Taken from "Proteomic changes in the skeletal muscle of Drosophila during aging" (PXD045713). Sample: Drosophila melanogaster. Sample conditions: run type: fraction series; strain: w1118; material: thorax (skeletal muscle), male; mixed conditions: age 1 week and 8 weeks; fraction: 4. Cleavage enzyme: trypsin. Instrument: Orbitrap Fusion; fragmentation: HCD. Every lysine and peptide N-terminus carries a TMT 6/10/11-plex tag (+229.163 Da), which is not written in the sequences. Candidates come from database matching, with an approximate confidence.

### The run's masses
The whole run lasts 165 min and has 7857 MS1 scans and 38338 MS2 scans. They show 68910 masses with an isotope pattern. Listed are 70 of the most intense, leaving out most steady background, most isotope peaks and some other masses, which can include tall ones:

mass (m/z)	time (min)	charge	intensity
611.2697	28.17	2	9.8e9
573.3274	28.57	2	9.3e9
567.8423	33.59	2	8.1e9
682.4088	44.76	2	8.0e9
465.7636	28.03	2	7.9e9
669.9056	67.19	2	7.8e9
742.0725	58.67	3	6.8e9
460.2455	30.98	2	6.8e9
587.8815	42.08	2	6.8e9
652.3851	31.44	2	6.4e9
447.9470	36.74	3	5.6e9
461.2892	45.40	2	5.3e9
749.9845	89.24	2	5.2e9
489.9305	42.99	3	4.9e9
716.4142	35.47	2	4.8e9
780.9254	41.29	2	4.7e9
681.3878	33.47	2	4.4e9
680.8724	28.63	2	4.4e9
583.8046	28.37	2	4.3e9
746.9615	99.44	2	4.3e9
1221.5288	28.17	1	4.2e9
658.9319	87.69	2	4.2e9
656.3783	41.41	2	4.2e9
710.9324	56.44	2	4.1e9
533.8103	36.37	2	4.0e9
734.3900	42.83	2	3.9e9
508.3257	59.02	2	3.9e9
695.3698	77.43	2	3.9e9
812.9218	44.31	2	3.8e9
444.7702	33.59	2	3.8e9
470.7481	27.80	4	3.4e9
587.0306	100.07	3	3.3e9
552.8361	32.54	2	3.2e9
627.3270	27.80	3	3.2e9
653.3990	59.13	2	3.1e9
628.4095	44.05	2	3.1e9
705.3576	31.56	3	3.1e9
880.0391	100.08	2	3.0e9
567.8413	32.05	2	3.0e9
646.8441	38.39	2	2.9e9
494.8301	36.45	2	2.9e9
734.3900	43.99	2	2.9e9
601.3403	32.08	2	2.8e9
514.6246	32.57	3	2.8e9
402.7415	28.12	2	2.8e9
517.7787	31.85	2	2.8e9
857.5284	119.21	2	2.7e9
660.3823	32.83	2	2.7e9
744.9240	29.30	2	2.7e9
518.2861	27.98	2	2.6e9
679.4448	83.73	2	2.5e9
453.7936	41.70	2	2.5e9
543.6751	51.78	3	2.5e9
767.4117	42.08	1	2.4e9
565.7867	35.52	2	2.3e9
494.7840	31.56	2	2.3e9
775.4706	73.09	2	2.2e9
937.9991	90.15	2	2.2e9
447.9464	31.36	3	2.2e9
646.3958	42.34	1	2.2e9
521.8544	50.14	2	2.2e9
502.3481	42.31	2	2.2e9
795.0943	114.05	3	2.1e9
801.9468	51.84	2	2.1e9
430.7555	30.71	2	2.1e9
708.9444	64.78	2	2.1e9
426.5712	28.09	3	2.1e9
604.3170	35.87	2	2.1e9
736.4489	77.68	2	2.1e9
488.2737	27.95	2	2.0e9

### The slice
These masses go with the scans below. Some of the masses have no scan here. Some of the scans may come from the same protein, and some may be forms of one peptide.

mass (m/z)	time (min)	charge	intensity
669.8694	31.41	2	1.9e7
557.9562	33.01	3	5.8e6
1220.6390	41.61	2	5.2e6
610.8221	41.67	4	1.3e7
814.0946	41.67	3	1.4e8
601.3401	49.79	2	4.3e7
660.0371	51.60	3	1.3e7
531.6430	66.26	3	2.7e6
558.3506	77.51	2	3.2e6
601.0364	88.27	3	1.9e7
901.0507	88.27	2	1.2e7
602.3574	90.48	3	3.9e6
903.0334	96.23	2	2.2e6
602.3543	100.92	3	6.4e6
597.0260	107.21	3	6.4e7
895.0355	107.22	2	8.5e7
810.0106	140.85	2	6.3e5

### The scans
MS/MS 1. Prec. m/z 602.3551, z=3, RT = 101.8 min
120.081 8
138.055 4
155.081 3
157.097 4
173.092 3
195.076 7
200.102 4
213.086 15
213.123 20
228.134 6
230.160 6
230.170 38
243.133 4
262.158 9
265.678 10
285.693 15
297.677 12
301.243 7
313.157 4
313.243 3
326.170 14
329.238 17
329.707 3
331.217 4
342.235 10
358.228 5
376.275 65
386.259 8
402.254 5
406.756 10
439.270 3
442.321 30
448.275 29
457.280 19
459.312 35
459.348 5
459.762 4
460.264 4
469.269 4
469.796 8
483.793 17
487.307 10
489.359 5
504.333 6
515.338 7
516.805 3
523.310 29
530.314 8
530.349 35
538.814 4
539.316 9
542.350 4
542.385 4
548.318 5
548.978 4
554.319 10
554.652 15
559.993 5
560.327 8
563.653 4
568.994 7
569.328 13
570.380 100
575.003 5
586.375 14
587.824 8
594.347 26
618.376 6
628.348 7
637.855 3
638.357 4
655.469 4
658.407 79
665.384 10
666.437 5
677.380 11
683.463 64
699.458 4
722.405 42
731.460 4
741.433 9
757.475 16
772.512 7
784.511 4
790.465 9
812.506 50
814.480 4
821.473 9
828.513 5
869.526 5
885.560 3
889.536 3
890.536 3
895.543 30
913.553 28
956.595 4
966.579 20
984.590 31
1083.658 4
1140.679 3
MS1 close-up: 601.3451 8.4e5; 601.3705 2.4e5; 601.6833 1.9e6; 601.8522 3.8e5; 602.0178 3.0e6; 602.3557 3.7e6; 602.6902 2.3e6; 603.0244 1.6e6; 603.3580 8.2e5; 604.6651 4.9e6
Suggested sequence: VIQLETAVGAAM(ox)K - confident
Protein: UTP--glucose-1-phosphate uridylyltransferase (Ugp, Q9VSW1)
Annotated peaks: {"570.380": "b3", "658.407": "y5-CH4SO", "376.275": "y1", "683.463": "b4", "812.506": "b5", "722.405": "y5", "230.170": "tag ion", "530.349": "y3-CH4SO", "459.312": "y2-CH4SO", "984.590": "b7", "895.543": "b6-H2O", "442.321": "b2", "523.310": "y2", "913.553": "b6", "594.347": "y3", "966.579": "b7-H2O", "329.238": "b1", "757.475": "y6-CH4SO", "297.677": "y3++", "265.678": "y3-CH4SO++", "665.384": "y4", "262.158": "y2++", "821.473": "y6", "301.243": "a1", "230.160": "y2-CH4SO++", "228.134": "int AVG", "666.437": "b4-NH3", "828.513": "y7-CH4SO", "200.102": "int GAA", "655.469": "a4", "784.511": "a5", "243.133": "int LE", "956.595": "a7", "542.385": "a3", "1083.658": "b8", "157.097": "int VG", "1140.679": "b9", "155.081": "int TA-H2O", "173.092": "int TA", "885.560": "a6"}

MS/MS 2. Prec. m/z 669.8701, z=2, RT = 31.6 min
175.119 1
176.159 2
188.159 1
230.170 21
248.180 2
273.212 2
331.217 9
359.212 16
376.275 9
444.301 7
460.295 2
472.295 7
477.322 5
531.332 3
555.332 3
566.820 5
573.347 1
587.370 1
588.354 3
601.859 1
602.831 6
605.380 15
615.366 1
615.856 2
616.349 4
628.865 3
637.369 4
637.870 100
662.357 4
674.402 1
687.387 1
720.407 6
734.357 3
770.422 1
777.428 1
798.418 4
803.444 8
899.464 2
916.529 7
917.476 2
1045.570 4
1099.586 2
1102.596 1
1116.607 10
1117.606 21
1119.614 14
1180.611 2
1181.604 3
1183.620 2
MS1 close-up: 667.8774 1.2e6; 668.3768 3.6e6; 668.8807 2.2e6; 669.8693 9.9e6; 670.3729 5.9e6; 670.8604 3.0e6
Suggested sequence: ELM(ox)DQTK - tentative; alternatively EIM(ox)DQTK - tentative
Protein: Eukaryotic translation initiation factor 2-alpha kinase (PEK, Q9NIV1)
Annotated peaks, taking the likeliest candidate: {"637.870": "parent-CH4SO++", "230.170": "tag ion", "359.212": "b1", "605.380": "y3", "376.275": "y1", "331.217": "a1", "803.444": "y5-CH4SO", "916.529": "y6-CH4SO", "472.295": "b2", "444.301": "a2", "720.407": "y4", "477.322": "y2", "798.418": "b5-CH4SO", "555.332": "b3-CH4SO", "588.354": "y3-NH3", "734.357": "b4", "899.464": "b6-CH4SO", "460.295": "y2-NH3", "587.370": "y3-H2O"}

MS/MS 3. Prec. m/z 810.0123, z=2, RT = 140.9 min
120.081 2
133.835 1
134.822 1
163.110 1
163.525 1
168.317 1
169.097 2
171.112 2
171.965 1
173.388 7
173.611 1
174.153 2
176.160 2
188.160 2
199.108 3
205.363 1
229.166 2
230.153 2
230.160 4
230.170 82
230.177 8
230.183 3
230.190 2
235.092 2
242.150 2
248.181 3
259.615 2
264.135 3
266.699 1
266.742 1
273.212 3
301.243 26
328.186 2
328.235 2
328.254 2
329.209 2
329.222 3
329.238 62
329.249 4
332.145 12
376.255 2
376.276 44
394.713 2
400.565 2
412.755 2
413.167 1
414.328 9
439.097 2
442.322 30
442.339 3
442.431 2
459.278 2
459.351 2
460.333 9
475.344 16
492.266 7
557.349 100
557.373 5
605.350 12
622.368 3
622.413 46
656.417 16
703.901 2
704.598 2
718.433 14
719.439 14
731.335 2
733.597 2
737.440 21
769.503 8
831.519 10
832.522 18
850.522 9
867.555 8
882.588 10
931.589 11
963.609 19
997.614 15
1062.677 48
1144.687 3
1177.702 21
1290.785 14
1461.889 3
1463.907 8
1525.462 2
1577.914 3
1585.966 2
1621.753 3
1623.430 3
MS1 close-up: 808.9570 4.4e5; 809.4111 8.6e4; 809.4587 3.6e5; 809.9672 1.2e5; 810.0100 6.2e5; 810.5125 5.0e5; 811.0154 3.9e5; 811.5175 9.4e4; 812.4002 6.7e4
Suggested sequence: VIDVLLDFVK - confident
Protein: Glutamate decarboxylase (Gad1, P20228)
Annotated peaks: {"557.349": "b3", "230.170": "tag ion", "329.238": "b1", "1062.677": "y7", "622.413": "y3", "376.276": "y1", "442.322": "b2", "301.243": "a1", "1177.702": "y8", "737.440": "y4", "963.609": "y6", "656.417": "b4", "475.344": "y2", "997.614": "b7", "1290.785": "y9", "882.588": "b6", "414.328": "a2", "850.522": "y5", "769.503": "b5", "1144.687": "b8", "328.186": "int IDV", "120.081": "imm F"}

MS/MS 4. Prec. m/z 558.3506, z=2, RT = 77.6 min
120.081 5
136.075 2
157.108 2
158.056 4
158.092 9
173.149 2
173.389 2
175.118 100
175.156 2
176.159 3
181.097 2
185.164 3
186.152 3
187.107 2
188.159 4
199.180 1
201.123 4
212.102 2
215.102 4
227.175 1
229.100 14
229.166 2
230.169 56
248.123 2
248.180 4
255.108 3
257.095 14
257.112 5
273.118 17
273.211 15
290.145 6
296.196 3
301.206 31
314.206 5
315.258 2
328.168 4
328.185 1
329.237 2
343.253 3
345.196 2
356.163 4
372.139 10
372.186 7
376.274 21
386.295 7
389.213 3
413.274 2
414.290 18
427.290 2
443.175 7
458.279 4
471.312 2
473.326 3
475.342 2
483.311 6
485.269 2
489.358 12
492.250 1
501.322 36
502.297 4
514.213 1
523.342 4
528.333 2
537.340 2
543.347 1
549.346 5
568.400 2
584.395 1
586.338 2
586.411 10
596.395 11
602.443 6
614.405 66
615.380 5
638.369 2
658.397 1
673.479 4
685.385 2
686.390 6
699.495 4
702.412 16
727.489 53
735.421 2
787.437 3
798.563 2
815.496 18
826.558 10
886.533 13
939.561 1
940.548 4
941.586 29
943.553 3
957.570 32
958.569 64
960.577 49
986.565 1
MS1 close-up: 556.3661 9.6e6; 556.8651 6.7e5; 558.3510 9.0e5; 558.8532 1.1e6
Suggested sequence: AISLLVDR - confident
Protein: GH11358p (CG30279, Q9W280)
Annotated peaks: {"175.118": "y1", "614.405": "b4", "230.169": "tag ion", "727.489": "b5", "501.322": "b3", "301.206": "b1", "941.586": "b7", "414.290": "b2", "815.496": "y7", "273.118": "y2-NH3", "702.412": "y6", "273.211": "a1", "596.395": "b4-H2O", "826.558": "b6", "586.411": "a4", "158.092": "y1-NH3", "386.295": "a2", "372.186": "y3-NH3", "290.145": "y2", "483.311": "b3-H2O", "314.206": "int ISL", "549.346": "parent-H2O++", "615.380": "y5", "502.297": "y4", "699.495": "a5", "201.123": "int IS", "215.102": "int VD", "389.213": "y3", "296.196": "int ISL-H2O", "473.326": "a3", "427.290": "int ISLL", "413.274": "int SLLV", "485.269": "y4-NH3", "187.107": "int VD-CO", "798.563": "a6", "685.385": "y6-NH3", "157.108": "y1-H2O", "199.180": "int LL-CO", "227.175": "int LL", "328.185": "int LVD"}

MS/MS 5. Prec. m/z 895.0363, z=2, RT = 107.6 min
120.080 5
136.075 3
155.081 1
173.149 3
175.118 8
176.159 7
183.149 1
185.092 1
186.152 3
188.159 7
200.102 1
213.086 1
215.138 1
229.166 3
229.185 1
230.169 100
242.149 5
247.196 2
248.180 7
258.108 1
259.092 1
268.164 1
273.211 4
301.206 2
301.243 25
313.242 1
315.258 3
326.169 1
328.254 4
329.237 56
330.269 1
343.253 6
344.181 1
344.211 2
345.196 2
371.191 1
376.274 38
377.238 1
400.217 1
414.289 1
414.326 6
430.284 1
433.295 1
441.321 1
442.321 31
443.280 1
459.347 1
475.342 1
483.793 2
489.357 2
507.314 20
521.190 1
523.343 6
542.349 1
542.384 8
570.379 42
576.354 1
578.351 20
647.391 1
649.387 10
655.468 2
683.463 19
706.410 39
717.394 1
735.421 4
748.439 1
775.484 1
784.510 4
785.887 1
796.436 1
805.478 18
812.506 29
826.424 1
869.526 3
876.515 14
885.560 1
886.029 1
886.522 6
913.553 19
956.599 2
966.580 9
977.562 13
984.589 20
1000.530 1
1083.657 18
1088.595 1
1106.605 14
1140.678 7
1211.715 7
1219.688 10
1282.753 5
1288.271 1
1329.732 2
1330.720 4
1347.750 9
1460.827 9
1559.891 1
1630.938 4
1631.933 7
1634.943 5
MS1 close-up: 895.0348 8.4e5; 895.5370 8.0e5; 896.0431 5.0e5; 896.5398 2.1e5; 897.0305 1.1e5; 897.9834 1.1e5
Against scan 1, the neutral mass is about 15.99 Da lighter. Shared peaks include that scan's b3, b4, b5, b6, b7, b8, b9 and y1. Moved by the same mass: that scan's y2 to 507.314, y3 to 578.351, y4 to 649.387, y5 to 706.410, y6 to 805.478.
Suggested sequence: VIQLETAVGAAMK - confident
Protein: UTP--glucose-1-phosphate uridylyltransferase (Ugp, Q9VSW1)
Annotated peaks: {"230.169": "tag ion", "329.237": "b1", "570.379": "b3", "706.410": "y5", "376.274": "y1", "442.321": "b2", "812.506": "b5", "301.243": "a1", "507.314": "y2", "578.351": "y3", "984.589": "b7", "913.553": "b6", "683.463": "b4", "805.478": "y6", "1083.657": "b8", "876.515": "y7", "1106.605": "y9", "977.562": "y8", "649.387": "y4", "1219.688": "y10", "1460.827": "y12", "1347.750": "y11", "966.580": "b7-H2O", "542.384": "a3", "1140.678": "b9", "1211.715": "b10", "886.522": "parent-NH3++", "414.326": "a2", "242.149": "int IQ", "1282.753": "b11", "784.510": "a5", "1330.720": "y11-NH3", "655.468": "a4", "1329.732": "y11-H2O", "956.599": "a7", "1088.595": "y9-H2O", "371.191": "int QLE", "885.560": "a6", "886.029": "parent-H2O++", "326.169": "int LET-H2O", "200.102": "int GAA", "344.181": "int LET"}

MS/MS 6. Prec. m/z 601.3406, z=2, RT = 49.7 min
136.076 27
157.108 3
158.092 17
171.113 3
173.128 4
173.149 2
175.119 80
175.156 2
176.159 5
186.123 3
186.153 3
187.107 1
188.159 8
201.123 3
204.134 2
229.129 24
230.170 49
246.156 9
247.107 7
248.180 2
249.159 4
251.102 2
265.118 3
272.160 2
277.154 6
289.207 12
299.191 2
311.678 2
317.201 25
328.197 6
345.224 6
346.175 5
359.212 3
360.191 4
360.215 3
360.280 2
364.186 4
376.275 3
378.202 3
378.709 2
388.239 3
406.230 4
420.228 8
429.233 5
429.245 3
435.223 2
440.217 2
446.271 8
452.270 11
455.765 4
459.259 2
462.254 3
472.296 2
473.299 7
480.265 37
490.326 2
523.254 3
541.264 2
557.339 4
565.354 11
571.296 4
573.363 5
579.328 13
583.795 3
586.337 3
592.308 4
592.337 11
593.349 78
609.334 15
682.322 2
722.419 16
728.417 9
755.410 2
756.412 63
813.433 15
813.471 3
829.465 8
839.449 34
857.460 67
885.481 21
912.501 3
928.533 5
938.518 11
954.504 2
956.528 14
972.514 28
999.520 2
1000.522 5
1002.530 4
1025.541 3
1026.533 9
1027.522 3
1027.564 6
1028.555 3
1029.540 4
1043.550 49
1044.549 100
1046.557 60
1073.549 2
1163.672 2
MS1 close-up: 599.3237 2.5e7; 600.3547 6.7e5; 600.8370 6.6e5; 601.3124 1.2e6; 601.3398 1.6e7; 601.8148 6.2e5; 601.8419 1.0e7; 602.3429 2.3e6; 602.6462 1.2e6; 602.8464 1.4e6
Suggested sequence: SYLYTVAR - confident
Protein: Isovaleryl-CoA dehydrogenase, mitochondrial (Ivd, Q9VSL9)
Annotated peaks: {"175.119": "y1", "593.349": "b3", "857.460": "b5", "756.412": "b4", "230.170": "tag ion", "480.265": "b2", "839.449": "b5-H2O", "136.076": "imm Y", "317.201": "b1", "229.129": "y2-NH3", "885.481": "y7", "158.092": "y1-NH3", "722.419": "y6", "609.334": "y5", "956.528": "b6", "289.207": "a1", "592.337": "parent-H2O++", "565.354": "a3", "452.270": "a2", "938.518": "b6-H2O", "728.417": "a4", "246.156": "y2", "446.271": "y4", "829.465": "a5", "247.107": "int YT-H2O", "328.197": "y3-NH3", "1027.564": "b7", "277.154": "int YL", "345.224": "y3", "346.175": "int YTV-H2O", "928.533": "a6", "249.159": "int YL-CO", "592.308": "y5-NH3", "364.186": "int YTV", "173.128": "int TV-CO", "360.191": "int LYT-H2O", "265.118": "int YT", "201.123": "int TV", "462.254": "b2-H2O", "171.113": "int VA", "378.202": "int LYT", "157.108": "y1-H2O", "429.245": "y4-NH3", "435.223": "int YTVA", "440.217": "int YLY", "272.160": "int TVA", "541.264": "int YLYT"}

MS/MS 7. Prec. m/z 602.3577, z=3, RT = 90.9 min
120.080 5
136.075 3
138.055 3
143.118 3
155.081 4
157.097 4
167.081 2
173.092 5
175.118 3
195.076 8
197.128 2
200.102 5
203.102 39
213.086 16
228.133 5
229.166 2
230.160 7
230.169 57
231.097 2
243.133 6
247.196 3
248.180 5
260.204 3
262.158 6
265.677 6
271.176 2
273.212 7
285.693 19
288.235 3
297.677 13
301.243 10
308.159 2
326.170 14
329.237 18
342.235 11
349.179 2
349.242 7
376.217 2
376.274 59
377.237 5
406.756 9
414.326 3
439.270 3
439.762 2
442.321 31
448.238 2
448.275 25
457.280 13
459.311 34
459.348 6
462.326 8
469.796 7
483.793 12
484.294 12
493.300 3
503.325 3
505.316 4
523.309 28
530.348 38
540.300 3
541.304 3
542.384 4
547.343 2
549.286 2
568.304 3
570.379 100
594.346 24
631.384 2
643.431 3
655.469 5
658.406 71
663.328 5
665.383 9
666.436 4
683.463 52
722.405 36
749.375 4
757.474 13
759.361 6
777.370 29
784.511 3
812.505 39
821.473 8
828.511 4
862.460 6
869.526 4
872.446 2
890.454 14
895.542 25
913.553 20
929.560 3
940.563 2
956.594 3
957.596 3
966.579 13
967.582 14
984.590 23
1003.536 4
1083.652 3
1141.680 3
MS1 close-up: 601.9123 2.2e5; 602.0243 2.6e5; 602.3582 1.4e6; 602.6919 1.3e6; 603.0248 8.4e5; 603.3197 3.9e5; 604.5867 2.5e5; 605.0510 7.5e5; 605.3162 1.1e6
The same precursor as scan 1, but 11 min earlier. The peaks in common include scan 1's y1, y2, y2++, y3, y3++, y4, y5 and y6.
Suggested sequence: VIQLETAVGAAM(ox)K - confident
Protein: UTP--glucose-1-phosphate uridylyltransferase (Ugp, Q9VSW1)
Annotated peaks: {"570.379": "b3", "658.406": "y5-CH4SO", "376.274": "y1", "230.169": "tag ion", "683.463": "b4", "812.505": "b5", "203.102": "int ET-CO", "530.348": "y3-CH4SO", "722.405": "y5", "459.311": "y2-CH4SO", "442.321": "b2", "523.309": "y2", "895.542": "b6-H2O", "594.346": "y3", "984.590": "b7", "913.553": "b6", "329.237": "b1", "213.086": "int ET-H2O", "967.582": "b7-H2O isotope", "966.579": "b7-H2O", "757.474": "y6-CH4SO", "297.677": "y3++", "301.243": "a1", "665.383": "y4", "821.473": "y6", "230.160": "y2-CH4SO++", "265.677": "y3-CH4SO++", "243.133": "int LE", "262.158": "y2++", "228.133": "int AVG", "655.469": "a4", "173.092": "int TA", "200.102": "int GAA", "666.436": "b4-NH3", "542.384": "a3", "157.097": "int VG", "828.511": "y7-CH4SO", "155.081": "int TA-H2O", "784.511": "a5", "929.560": "y8-CH4SO", "414.326": "a2", "1083.652": "b8", "957.596": "a7 isotope", "956.594": "a7", "231.097": "int ET"}

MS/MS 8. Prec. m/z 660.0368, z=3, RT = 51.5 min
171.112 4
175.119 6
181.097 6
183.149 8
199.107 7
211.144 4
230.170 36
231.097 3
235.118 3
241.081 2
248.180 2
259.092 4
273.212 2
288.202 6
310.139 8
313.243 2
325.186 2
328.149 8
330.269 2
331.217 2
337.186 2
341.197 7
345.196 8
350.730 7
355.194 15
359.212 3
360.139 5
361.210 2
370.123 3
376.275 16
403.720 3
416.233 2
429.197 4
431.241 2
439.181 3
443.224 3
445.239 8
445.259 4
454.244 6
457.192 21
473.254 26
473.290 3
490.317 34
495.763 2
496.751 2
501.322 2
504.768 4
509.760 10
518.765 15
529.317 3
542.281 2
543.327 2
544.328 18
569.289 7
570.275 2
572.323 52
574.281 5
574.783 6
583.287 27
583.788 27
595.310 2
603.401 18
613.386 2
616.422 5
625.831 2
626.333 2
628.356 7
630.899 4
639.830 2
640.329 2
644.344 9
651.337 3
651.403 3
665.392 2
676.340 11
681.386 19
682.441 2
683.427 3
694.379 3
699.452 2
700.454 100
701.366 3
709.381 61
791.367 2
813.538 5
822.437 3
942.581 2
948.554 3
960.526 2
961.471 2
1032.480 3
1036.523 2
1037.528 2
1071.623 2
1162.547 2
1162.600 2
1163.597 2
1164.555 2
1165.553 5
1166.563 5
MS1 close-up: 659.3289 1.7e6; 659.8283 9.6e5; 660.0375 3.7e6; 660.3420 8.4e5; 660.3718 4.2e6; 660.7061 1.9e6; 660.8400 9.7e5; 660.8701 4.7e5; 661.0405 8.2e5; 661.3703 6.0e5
Suggested sequence: DQVHPTEEIPLNK - confident
Protein: LD45603p (EP(3)3622, Q9VU13)
Annotated peaks: {"700.454": "y4", "709.381": "b4", "572.323": "b3", "230.170": "tag ion", "490.317": "y2", "583.788": "b8++ isotope", "583.287": "b8++", "473.254": "b2", "457.192": "int PTEE", "681.386": "a4", "544.328": "a3", "603.401": "y3", "376.275": "y1", "355.194": "b4++", "518.765": "b7++", "509.760": "b7-H2O++", "445.239": "b6-H2O++", "328.149": "int PTE", "183.149": "int IP-CO", "345.196": "b1", "310.139": "int PTE-H2O", "199.107": "int PT", "350.730": "y4++", "454.244": "b6++", "181.097": "int PT-H2O", "574.783": "b8-H2O++ isotope", "574.281": "b8-H2O++", "813.538": "y5", "360.139": "int TEE", "171.112": "int PT-CO", "445.259": "a2", "259.092": "int EE", "211.144": "int IP", "235.118": "int HP", "473.290": "y2-NH3", "683.427": "y4-NH3", "231.097": "int TE", "403.720": "b5++", "241.081": "int EE-H2O", "1071.623": "y7", "640.329": "b9++ isotope", "942.581": "y6", "325.186": "int PLN", "1037.528": "b7 isotope", "682.441": "y4-H2O", "570.275": "int PTEEI", "639.830": "b9++", "1036.523": "b7"}

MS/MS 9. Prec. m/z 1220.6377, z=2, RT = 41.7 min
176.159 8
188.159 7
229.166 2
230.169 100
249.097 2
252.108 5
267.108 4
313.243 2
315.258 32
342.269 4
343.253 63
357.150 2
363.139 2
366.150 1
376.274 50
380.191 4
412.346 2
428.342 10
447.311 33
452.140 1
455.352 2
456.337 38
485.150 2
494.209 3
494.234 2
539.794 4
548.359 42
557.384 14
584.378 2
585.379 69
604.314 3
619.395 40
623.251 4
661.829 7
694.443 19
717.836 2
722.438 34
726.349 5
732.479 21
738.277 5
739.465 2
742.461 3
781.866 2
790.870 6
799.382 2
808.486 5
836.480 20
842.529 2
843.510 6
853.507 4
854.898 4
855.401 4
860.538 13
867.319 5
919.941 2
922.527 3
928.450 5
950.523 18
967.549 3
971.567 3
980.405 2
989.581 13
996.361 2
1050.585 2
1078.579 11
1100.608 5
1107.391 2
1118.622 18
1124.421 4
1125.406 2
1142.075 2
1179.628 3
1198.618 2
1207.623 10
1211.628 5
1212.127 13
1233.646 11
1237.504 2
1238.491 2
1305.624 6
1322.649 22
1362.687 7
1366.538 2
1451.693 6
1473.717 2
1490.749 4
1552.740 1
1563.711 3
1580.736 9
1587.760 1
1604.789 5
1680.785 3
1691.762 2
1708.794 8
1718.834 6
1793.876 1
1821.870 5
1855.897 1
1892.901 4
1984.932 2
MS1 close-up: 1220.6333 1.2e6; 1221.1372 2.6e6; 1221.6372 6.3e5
Suggested sequence: IIEHNNQEDEEQLATAK - confident
Protein: Activity-regulated cytoskeleton associated protein 1 (Arc1, Q7K1U0)
Annotated peaks: {"230.169": "tag ion", "585.379": "b3", "343.253": "b1", "376.274": "y1", "548.359": "y3", "619.395": "y4", "456.337": "b2", "722.438": "b4", "447.311": "y2", "315.258": "a1", "1322.649": "b9", "732.479": "y5", "836.480": "b5", "694.443": "a4", "950.523": "b6", "1118.622": "y8", "557.384": "a3", "860.538": "y6", "989.581": "y7", "1212.127": "parent-NH3++", "1078.579": "b7", "1233.646": "y9", "428.342": "a2", "1207.623": "b8", "1580.736": "b11", "1708.794": "b12", "661.829": "b9++", "1362.687": "y10", "1451.693": "b10", "790.870": "b11++", "1305.624": "b9-NH3", "1718.834": "y13", "843.510": "y6-NH3", "928.450": "y14++", "1211.628": "parent-H2O++", "726.349": "b10++", "808.486": "a5", "252.108": "int HN", "1100.608": "y8-H2O", "1604.789": "y12", "1821.870": "b13", "855.401": "b12++ isotope", "267.108": "int EH", "1892.901": "b14", "854.898": "b12++", "1490.749": "y11", "380.191": "int IEH", "1179.628": "a8", "1563.711": "b11-NH3", "971.567": "y7-H2O", "494.209": "int HNNQ", "604.314": "b8++", "922.527": "a6", "781.866": "b11-H2O++", "1050.585": "a7", "919.941": "y14-NH3++", "842.529": "y6-H2O", "1473.717": "y11-NH3", "494.234": "int IEHN", "357.150": "int NNQ", "249.097": "int EH-H2O", "1691.762": "b12-NH3", "717.836": "b10-NH3++", "1984.932": "y15", "1552.740": "a11", "1587.760": "y12-NH3", "1793.876": "a13", "1855.897": "y14", "366.150": "int HNN"}

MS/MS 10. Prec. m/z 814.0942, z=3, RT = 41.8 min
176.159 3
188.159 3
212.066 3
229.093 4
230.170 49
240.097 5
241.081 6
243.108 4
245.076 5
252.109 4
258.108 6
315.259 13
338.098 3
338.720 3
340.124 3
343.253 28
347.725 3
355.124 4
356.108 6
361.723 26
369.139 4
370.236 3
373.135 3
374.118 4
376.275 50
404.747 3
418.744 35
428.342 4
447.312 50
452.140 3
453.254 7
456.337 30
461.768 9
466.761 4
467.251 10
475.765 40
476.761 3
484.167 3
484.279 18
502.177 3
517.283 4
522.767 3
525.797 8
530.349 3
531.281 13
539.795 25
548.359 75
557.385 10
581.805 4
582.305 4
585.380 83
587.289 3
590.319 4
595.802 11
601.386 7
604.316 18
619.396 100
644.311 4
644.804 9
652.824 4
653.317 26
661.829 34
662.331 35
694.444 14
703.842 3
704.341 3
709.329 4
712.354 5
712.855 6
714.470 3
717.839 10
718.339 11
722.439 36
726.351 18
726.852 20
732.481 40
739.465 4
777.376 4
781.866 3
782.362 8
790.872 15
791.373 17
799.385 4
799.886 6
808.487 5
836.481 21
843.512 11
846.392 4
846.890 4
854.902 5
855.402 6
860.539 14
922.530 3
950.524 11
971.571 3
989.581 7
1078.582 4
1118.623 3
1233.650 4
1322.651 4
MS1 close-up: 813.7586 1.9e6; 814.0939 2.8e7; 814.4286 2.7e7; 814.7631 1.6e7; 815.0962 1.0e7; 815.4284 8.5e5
Same neutral mass as scan 9, in a different charge state and at about the same time. Recurring here: that scan's y2, y3, y4, y5, y6, y7, y8 and y9.
Suggested sequence: IIEHNNQEDEEQLATAK - confident
Protein: Activity-regulated cytoskeleton associated protein 1 (Arc1, Q7K1U0)
Annotated peaks: {"619.396": "y4", "585.380": "b3", "548.359": "y3", "376.275": "y1", "447.312": "y2", "230.170": "tag ion", "732.481": "y5", "475.765": "b6++", "722.439": "b4", "662.331": "b9++ isotope", "418.744": "b5++", "661.829": "b9++", "456.337": "b2", "343.253": "b1", "653.317": "b9-NH3++", "361.723": "b4++", "539.795": "b7++", "836.481": "b5", "726.852": "b10++ isotope", "726.351": "b10++", "604.316": "b8++", "791.373": "b11++ isotope", "790.872": "b11++", "860.539": "y6", "694.444": "a4", "531.281": "b7-NH3++", "315.259": "a1", "950.524": "b6", "595.802": "b8-NH3++", "843.512": "y6-NH3", "718.339": "b10-NH3++ isotope", "467.251": "b6-NH3++", "717.839": "b10-NH3++", "557.385": "a3", "782.362": "b11-NH3++", "989.581": "y7", "601.386": "y4-H2O", "258.108": "int QE", "855.402": "b12++ isotope", "356.108": "int EDE-H2O", "245.076": "int ED", "808.487": "a5", "854.902": "b12++", "240.097": "int QE-H2O", "846.890": "b12-NH3++ isotope", "1078.582": "b7", "374.118": "int EDE", "652.824": "b9-H2O++", "243.108": "int NQ", "229.093": "int NN", "252.109": "int HN", "1233.650": "y9", "846.392": "b12-NH3++", "1322.651": "b9", "355.124": "int QED-H2O", "428.342": "a2", "466.761": "b6-H2O++", "1118.623": "y8", "781.866": "b11-H2O++", "530.349": "y3-H2O", "922.530": "a6", "373.135": "int QED", "714.470": "y5-H2O", "971.571": "y7-H2O", "502.177": "int QEDE"}

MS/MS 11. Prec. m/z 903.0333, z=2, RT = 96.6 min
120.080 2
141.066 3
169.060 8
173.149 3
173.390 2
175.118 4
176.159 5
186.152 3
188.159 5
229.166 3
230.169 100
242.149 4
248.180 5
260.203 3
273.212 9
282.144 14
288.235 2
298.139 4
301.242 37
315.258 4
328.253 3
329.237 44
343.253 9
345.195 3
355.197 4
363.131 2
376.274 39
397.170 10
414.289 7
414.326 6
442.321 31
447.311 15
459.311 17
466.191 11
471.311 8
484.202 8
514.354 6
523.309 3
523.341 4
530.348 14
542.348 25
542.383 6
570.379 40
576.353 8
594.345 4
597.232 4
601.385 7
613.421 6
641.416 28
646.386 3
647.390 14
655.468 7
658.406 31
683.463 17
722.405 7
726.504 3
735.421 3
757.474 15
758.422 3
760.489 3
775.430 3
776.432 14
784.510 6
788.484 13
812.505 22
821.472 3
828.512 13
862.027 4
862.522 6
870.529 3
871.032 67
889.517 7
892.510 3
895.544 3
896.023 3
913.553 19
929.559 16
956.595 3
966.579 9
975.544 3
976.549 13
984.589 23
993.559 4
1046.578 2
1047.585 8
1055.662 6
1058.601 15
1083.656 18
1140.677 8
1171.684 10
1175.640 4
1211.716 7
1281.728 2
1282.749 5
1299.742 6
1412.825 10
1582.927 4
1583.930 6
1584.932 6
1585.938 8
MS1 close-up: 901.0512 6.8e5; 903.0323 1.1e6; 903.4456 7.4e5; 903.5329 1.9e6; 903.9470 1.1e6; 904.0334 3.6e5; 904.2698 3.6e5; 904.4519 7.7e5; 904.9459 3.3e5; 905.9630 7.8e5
The same neutral mass as scan 7, at another charge, but 6 min later. The peaks in common include scan 7's b6, b7, b8, y1, y2, y3, y5 and y6.
Suggested sequence: VIQLETAVGAAM(ox)K - confident
Protein: UTP--glucose-1-phosphate uridylyltransferase (Ugp, Q9VSW1)
Annotated peaks: {"230.169": "tag ion", "871.032": "parent-CH4SO++", "329.237": "b1", "570.379": "b3", "376.274": "y1", "301.242": "a1", "658.406": "y5-CH4SO", "442.321": "b2", "984.589": "b7", "812.505": "b5", "913.553": "b6", "1083.656": "b8", "683.463": "b4", "459.311": "y2-CH4SO", "929.559": "y8-CH4SO", "757.474": "y6-CH4SO", "1058.601": "y9-CH4SO", "530.348": "y3-CH4SO", "828.512": "y7-CH4SO", "1171.684": "y10-CH4SO", "1412.825": "y12-CH4SO", "966.579": "b7-H2O", "1140.677": "b9", "601.385": "y4-CH4SO", "655.468": "a4", "722.405": "y5", "1211.716": "b10", "414.326": "a2", "1299.742": "y11-CH4SO", "1055.662": "a8", "542.383": "a3", "784.510": "a5", "1282.749": "b11", "594.345": "y3", "993.559": "y8", "895.544": "b6-H2O", "975.544": "y8-H2O", "523.309": "y2", "821.472": "y6", "956.595": "a7", "892.510": "y7"}

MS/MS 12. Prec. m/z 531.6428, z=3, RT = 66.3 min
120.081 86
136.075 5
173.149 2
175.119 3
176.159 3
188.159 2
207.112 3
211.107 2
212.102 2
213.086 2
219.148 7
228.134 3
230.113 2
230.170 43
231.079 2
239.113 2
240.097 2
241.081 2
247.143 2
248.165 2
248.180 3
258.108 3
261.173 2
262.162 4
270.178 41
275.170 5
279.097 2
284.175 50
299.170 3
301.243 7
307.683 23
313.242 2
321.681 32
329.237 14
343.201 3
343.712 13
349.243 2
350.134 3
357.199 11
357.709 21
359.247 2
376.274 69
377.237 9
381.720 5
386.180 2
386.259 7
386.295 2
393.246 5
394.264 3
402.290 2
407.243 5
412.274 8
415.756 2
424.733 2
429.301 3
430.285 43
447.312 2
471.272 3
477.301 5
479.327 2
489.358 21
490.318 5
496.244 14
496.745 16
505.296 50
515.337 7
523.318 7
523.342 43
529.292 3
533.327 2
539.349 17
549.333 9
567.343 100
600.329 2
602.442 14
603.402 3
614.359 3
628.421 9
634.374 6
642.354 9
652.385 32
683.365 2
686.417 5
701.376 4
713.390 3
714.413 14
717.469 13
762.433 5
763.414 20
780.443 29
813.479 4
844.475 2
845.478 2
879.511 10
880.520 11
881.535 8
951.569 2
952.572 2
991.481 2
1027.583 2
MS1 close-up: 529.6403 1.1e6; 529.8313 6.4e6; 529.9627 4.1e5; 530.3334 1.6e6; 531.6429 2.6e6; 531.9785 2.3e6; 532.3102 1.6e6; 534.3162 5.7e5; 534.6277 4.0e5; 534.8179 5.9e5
Suggested sequence: FQHAYDLIK - confident
Protein: GH11358p (CG30279, Q9W280)
Annotated peaks: {"120.081": "imm F", "376.274": "y1", "505.296": "b2", "230.170": "tag ion", "321.681": "b3++", "489.358": "y2", "496.745": "b6++ isotope", "496.244": "b6++", "602.442": "y3", "717.469": "y4", "357.199": "b4++", "642.354": "b3", "377.237": "b1", "136.075": "imm Y", "477.301": "a2", "614.359": "a3", "713.390": "b4", "350.134": "int AYD", "952.572": "y6 isotope", "951.569": "y6", "349.243": "a1", "991.481": "b6", "359.247": "y1-NH3"}

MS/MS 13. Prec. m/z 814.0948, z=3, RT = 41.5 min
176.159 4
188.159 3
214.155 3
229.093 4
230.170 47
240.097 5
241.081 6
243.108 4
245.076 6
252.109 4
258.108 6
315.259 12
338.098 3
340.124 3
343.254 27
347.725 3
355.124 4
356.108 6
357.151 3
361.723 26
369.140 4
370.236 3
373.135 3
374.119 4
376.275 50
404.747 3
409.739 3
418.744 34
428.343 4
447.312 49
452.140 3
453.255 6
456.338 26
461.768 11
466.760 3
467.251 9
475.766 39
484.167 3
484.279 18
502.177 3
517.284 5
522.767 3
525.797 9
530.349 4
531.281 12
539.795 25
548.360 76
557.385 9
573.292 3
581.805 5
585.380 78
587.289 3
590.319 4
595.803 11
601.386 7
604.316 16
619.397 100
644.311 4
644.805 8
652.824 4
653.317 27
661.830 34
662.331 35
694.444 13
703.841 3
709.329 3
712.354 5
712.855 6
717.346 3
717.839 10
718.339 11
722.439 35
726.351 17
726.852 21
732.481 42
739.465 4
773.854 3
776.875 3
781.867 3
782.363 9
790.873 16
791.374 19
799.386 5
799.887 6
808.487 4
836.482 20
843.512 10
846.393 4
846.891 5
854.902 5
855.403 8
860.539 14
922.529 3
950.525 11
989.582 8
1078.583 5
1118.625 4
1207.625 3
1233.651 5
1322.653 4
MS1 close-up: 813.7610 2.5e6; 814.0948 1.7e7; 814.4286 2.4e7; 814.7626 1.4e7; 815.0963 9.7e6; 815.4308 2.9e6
Same neutral mass as scan 9, in a different charge state and at about the same time. Shared peaks include scan 9's y2, y3, y4, y5, y6, y7, y8 and y9.
Suggested sequence: IIEHNNQEDEEQLATAK - confident
Protein: Activity-regulated cytoskeleton associated protein 1 (Arc1, Q7K1U0)
Annotated peaks: {"619.397": "y4", "585.380": "b3", "548.360": "y3", "376.275": "y1", "447.312": "y2", "230.170": "tag ion", "732.481": "y5", "475.766": "b6++", "722.439": "b4", "662.331": "b9++ isotope", "418.744": "b5++", "661.830": "b9++", "343.254": "b1", "653.317": "b9-NH3++", "361.723": "b4++", "456.338": "b2", "539.795": "b7++", "726.852": "b10++ isotope", "836.482": "b5", "791.374": "b11++ isotope", "726.351": "b10++", "604.316": "b8++", "790.873": "b11++", "860.539": "y6", "694.444": "a4", "315.259": "a1", "531.281": "b7-NH3++", "595.803": "b8-NH3++", "950.525": "b6", "718.339": "b10-NH3++ isotope", "717.839": "b10-NH3++", "843.512": "y6-NH3", "467.251": "b6-NH3++", "557.385": "a3", "782.363": "b11-NH3++", "855.403": "b12++ isotope", "989.582": "y7", "601.386": "y4-H2O", "258.108": "int QE", "356.108": "int EDE-H2O", "245.076": "int ED", "846.891": "b12-NH3++ isotope", "240.097": "int QE-H2O", "854.902": "b12++", "1233.651": "y9", "1078.583": "b7", "652.824": "b9-H2O++", "252.109": "int HN", "846.393": "b12-NH3++", "229.093": "int NN", "1118.625": "y8", "808.487": "a5", "243.108": "int NQ", "374.119": "int EDE", "428.343": "a2", "530.349": "y3-H2O", "355.124": "int QED-H2O", "1322.653": "b9", "466.760": "b6-H2O++", "781.867": "b11-H2O++", "922.529": "a6", "409.739": "b5-H2O++", "373.135": "int QED", "502.177": "int QEDE", "357.151": "int NNQ", "1207.625": "b8", "717.346": "b10-H2O++"}

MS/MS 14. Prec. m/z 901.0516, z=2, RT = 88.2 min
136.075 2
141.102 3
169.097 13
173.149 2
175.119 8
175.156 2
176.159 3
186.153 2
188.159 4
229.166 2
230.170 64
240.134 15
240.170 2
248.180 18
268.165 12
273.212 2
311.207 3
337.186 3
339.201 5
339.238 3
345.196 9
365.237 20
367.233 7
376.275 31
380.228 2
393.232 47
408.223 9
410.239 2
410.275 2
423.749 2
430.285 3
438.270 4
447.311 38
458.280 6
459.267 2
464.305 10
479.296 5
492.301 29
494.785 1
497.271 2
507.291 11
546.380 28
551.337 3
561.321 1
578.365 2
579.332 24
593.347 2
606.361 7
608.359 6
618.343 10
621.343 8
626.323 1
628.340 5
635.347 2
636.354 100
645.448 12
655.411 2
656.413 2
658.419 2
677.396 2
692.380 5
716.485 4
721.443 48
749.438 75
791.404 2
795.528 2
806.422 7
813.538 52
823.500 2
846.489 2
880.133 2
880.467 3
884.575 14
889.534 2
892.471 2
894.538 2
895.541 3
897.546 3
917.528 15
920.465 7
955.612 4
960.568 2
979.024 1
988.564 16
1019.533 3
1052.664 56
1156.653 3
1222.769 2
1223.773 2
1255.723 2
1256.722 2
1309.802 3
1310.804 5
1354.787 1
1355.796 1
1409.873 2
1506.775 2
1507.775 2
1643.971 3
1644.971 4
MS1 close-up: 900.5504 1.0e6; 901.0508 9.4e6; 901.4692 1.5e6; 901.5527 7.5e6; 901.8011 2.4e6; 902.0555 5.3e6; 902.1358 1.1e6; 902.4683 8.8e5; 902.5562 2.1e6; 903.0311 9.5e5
Suggested sequence: YVSGIPAAPAVVAK - confident
Protein: Cuticle protein 16.5 (Dmel\CG13047, Q9VV18)
Annotated peaks: {"636.354": "b4", "749.438": "b5", "230.170": "tag ion", "1052.664": "y9", "813.538": "y6", "721.443": "a5", "393.232": "b1", "447.311": "y2", "376.275": "y1", "492.301": "b2", "546.380": "y3", "579.332": "b3", "365.237": "a1", "988.564": "b8", "240.134": "int PAA", "917.528": "b7", "884.575": "y7", "169.097": "int PA", "268.165": "int GIP", "645.448": "y4", "507.291": "int PAAPAV", "618.343": "b4-H2O", "464.305": "a2", "408.223": "int PAAPA", "367.233": "int PAVV", "608.359": "a4", "339.201": "int GIPA", "1310.804": "y12 isotope", "438.270": "int PAVVA", "955.612": "y8", "716.485": "y5", "1309.802": "y12", "551.337": "a3", "141.102": "int PA-CO", "1156.653": "b10", "430.285": "y2-NH3", "337.186": "int PAAP", "846.489": "b6", "960.568": "a8", "1223.773": "y11 isotope", "1222.769": "y11", "889.534": "a7", "1256.722": "b11 isotope", "1255.723": "b11", "136.075": "imm Y", "1355.796": "b12 isotope", "561.321": "b3-H2O", "1354.787": "b12"}

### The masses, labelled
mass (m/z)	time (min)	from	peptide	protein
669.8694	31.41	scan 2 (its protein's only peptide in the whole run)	ELM(ox)DQTK (I or L uncertain)	PEK (rests on one peptide)
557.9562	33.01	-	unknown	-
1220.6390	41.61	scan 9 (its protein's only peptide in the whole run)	IIEHNNQEDEEQLATAK	Arc1 (rests on one peptide)
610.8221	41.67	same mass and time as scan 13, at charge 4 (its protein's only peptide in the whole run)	IIEHNNQEDEEQLATAK	Arc1 (rests on one peptide)
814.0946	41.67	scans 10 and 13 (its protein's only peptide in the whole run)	IIEHNNQEDEEQLATAK	Arc1 (rests on one peptide)
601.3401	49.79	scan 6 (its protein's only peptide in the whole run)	SYLYTVAR	Ivd (rests on one peptide)
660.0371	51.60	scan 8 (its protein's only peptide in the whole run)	DQVHPTEEIPLNK	LD45603p (Q9VU13) (rests on one peptide)
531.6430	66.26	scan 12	FQHAYDLIK	GH11358p (Q9W280)
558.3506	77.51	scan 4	AISLLVDR	GH11358p (Q9W280)
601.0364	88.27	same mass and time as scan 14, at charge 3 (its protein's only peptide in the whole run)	YVSGIPAAPAVVAK	Cuticle protein 16.5 (Q9VV18) (rests on one peptide)
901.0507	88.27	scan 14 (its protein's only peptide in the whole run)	YVSGIPAAPAVVAK	Cuticle protein 16.5 (Q9VV18) (rests on one peptide)
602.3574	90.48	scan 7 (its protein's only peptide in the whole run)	VIQLETAVGAAM(ox)K	Ugp (rests on one peptide)
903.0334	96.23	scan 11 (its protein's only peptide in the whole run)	VIQLETAVGAAM(ox)K	Ugp (rests on one peptide)
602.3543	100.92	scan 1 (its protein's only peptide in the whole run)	VIQLETAVGAAM(ox)K	Ugp (rests on one peptide)
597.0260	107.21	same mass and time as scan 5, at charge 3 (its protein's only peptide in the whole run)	VIQLETAVGAAMK	Ugp (rests on one peptide)
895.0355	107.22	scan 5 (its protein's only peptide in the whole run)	VIQLETAVGAAMK	Ugp (rests on one peptide)
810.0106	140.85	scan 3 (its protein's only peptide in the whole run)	VIDVLLDFVK	Gad1 (rests on one peptide)

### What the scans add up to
- Scans 4 and 12: 2 peptides of GH11358p (CG30279, Q9W280). These scans cover residues 70-77 and 334-342 of its 348 residues.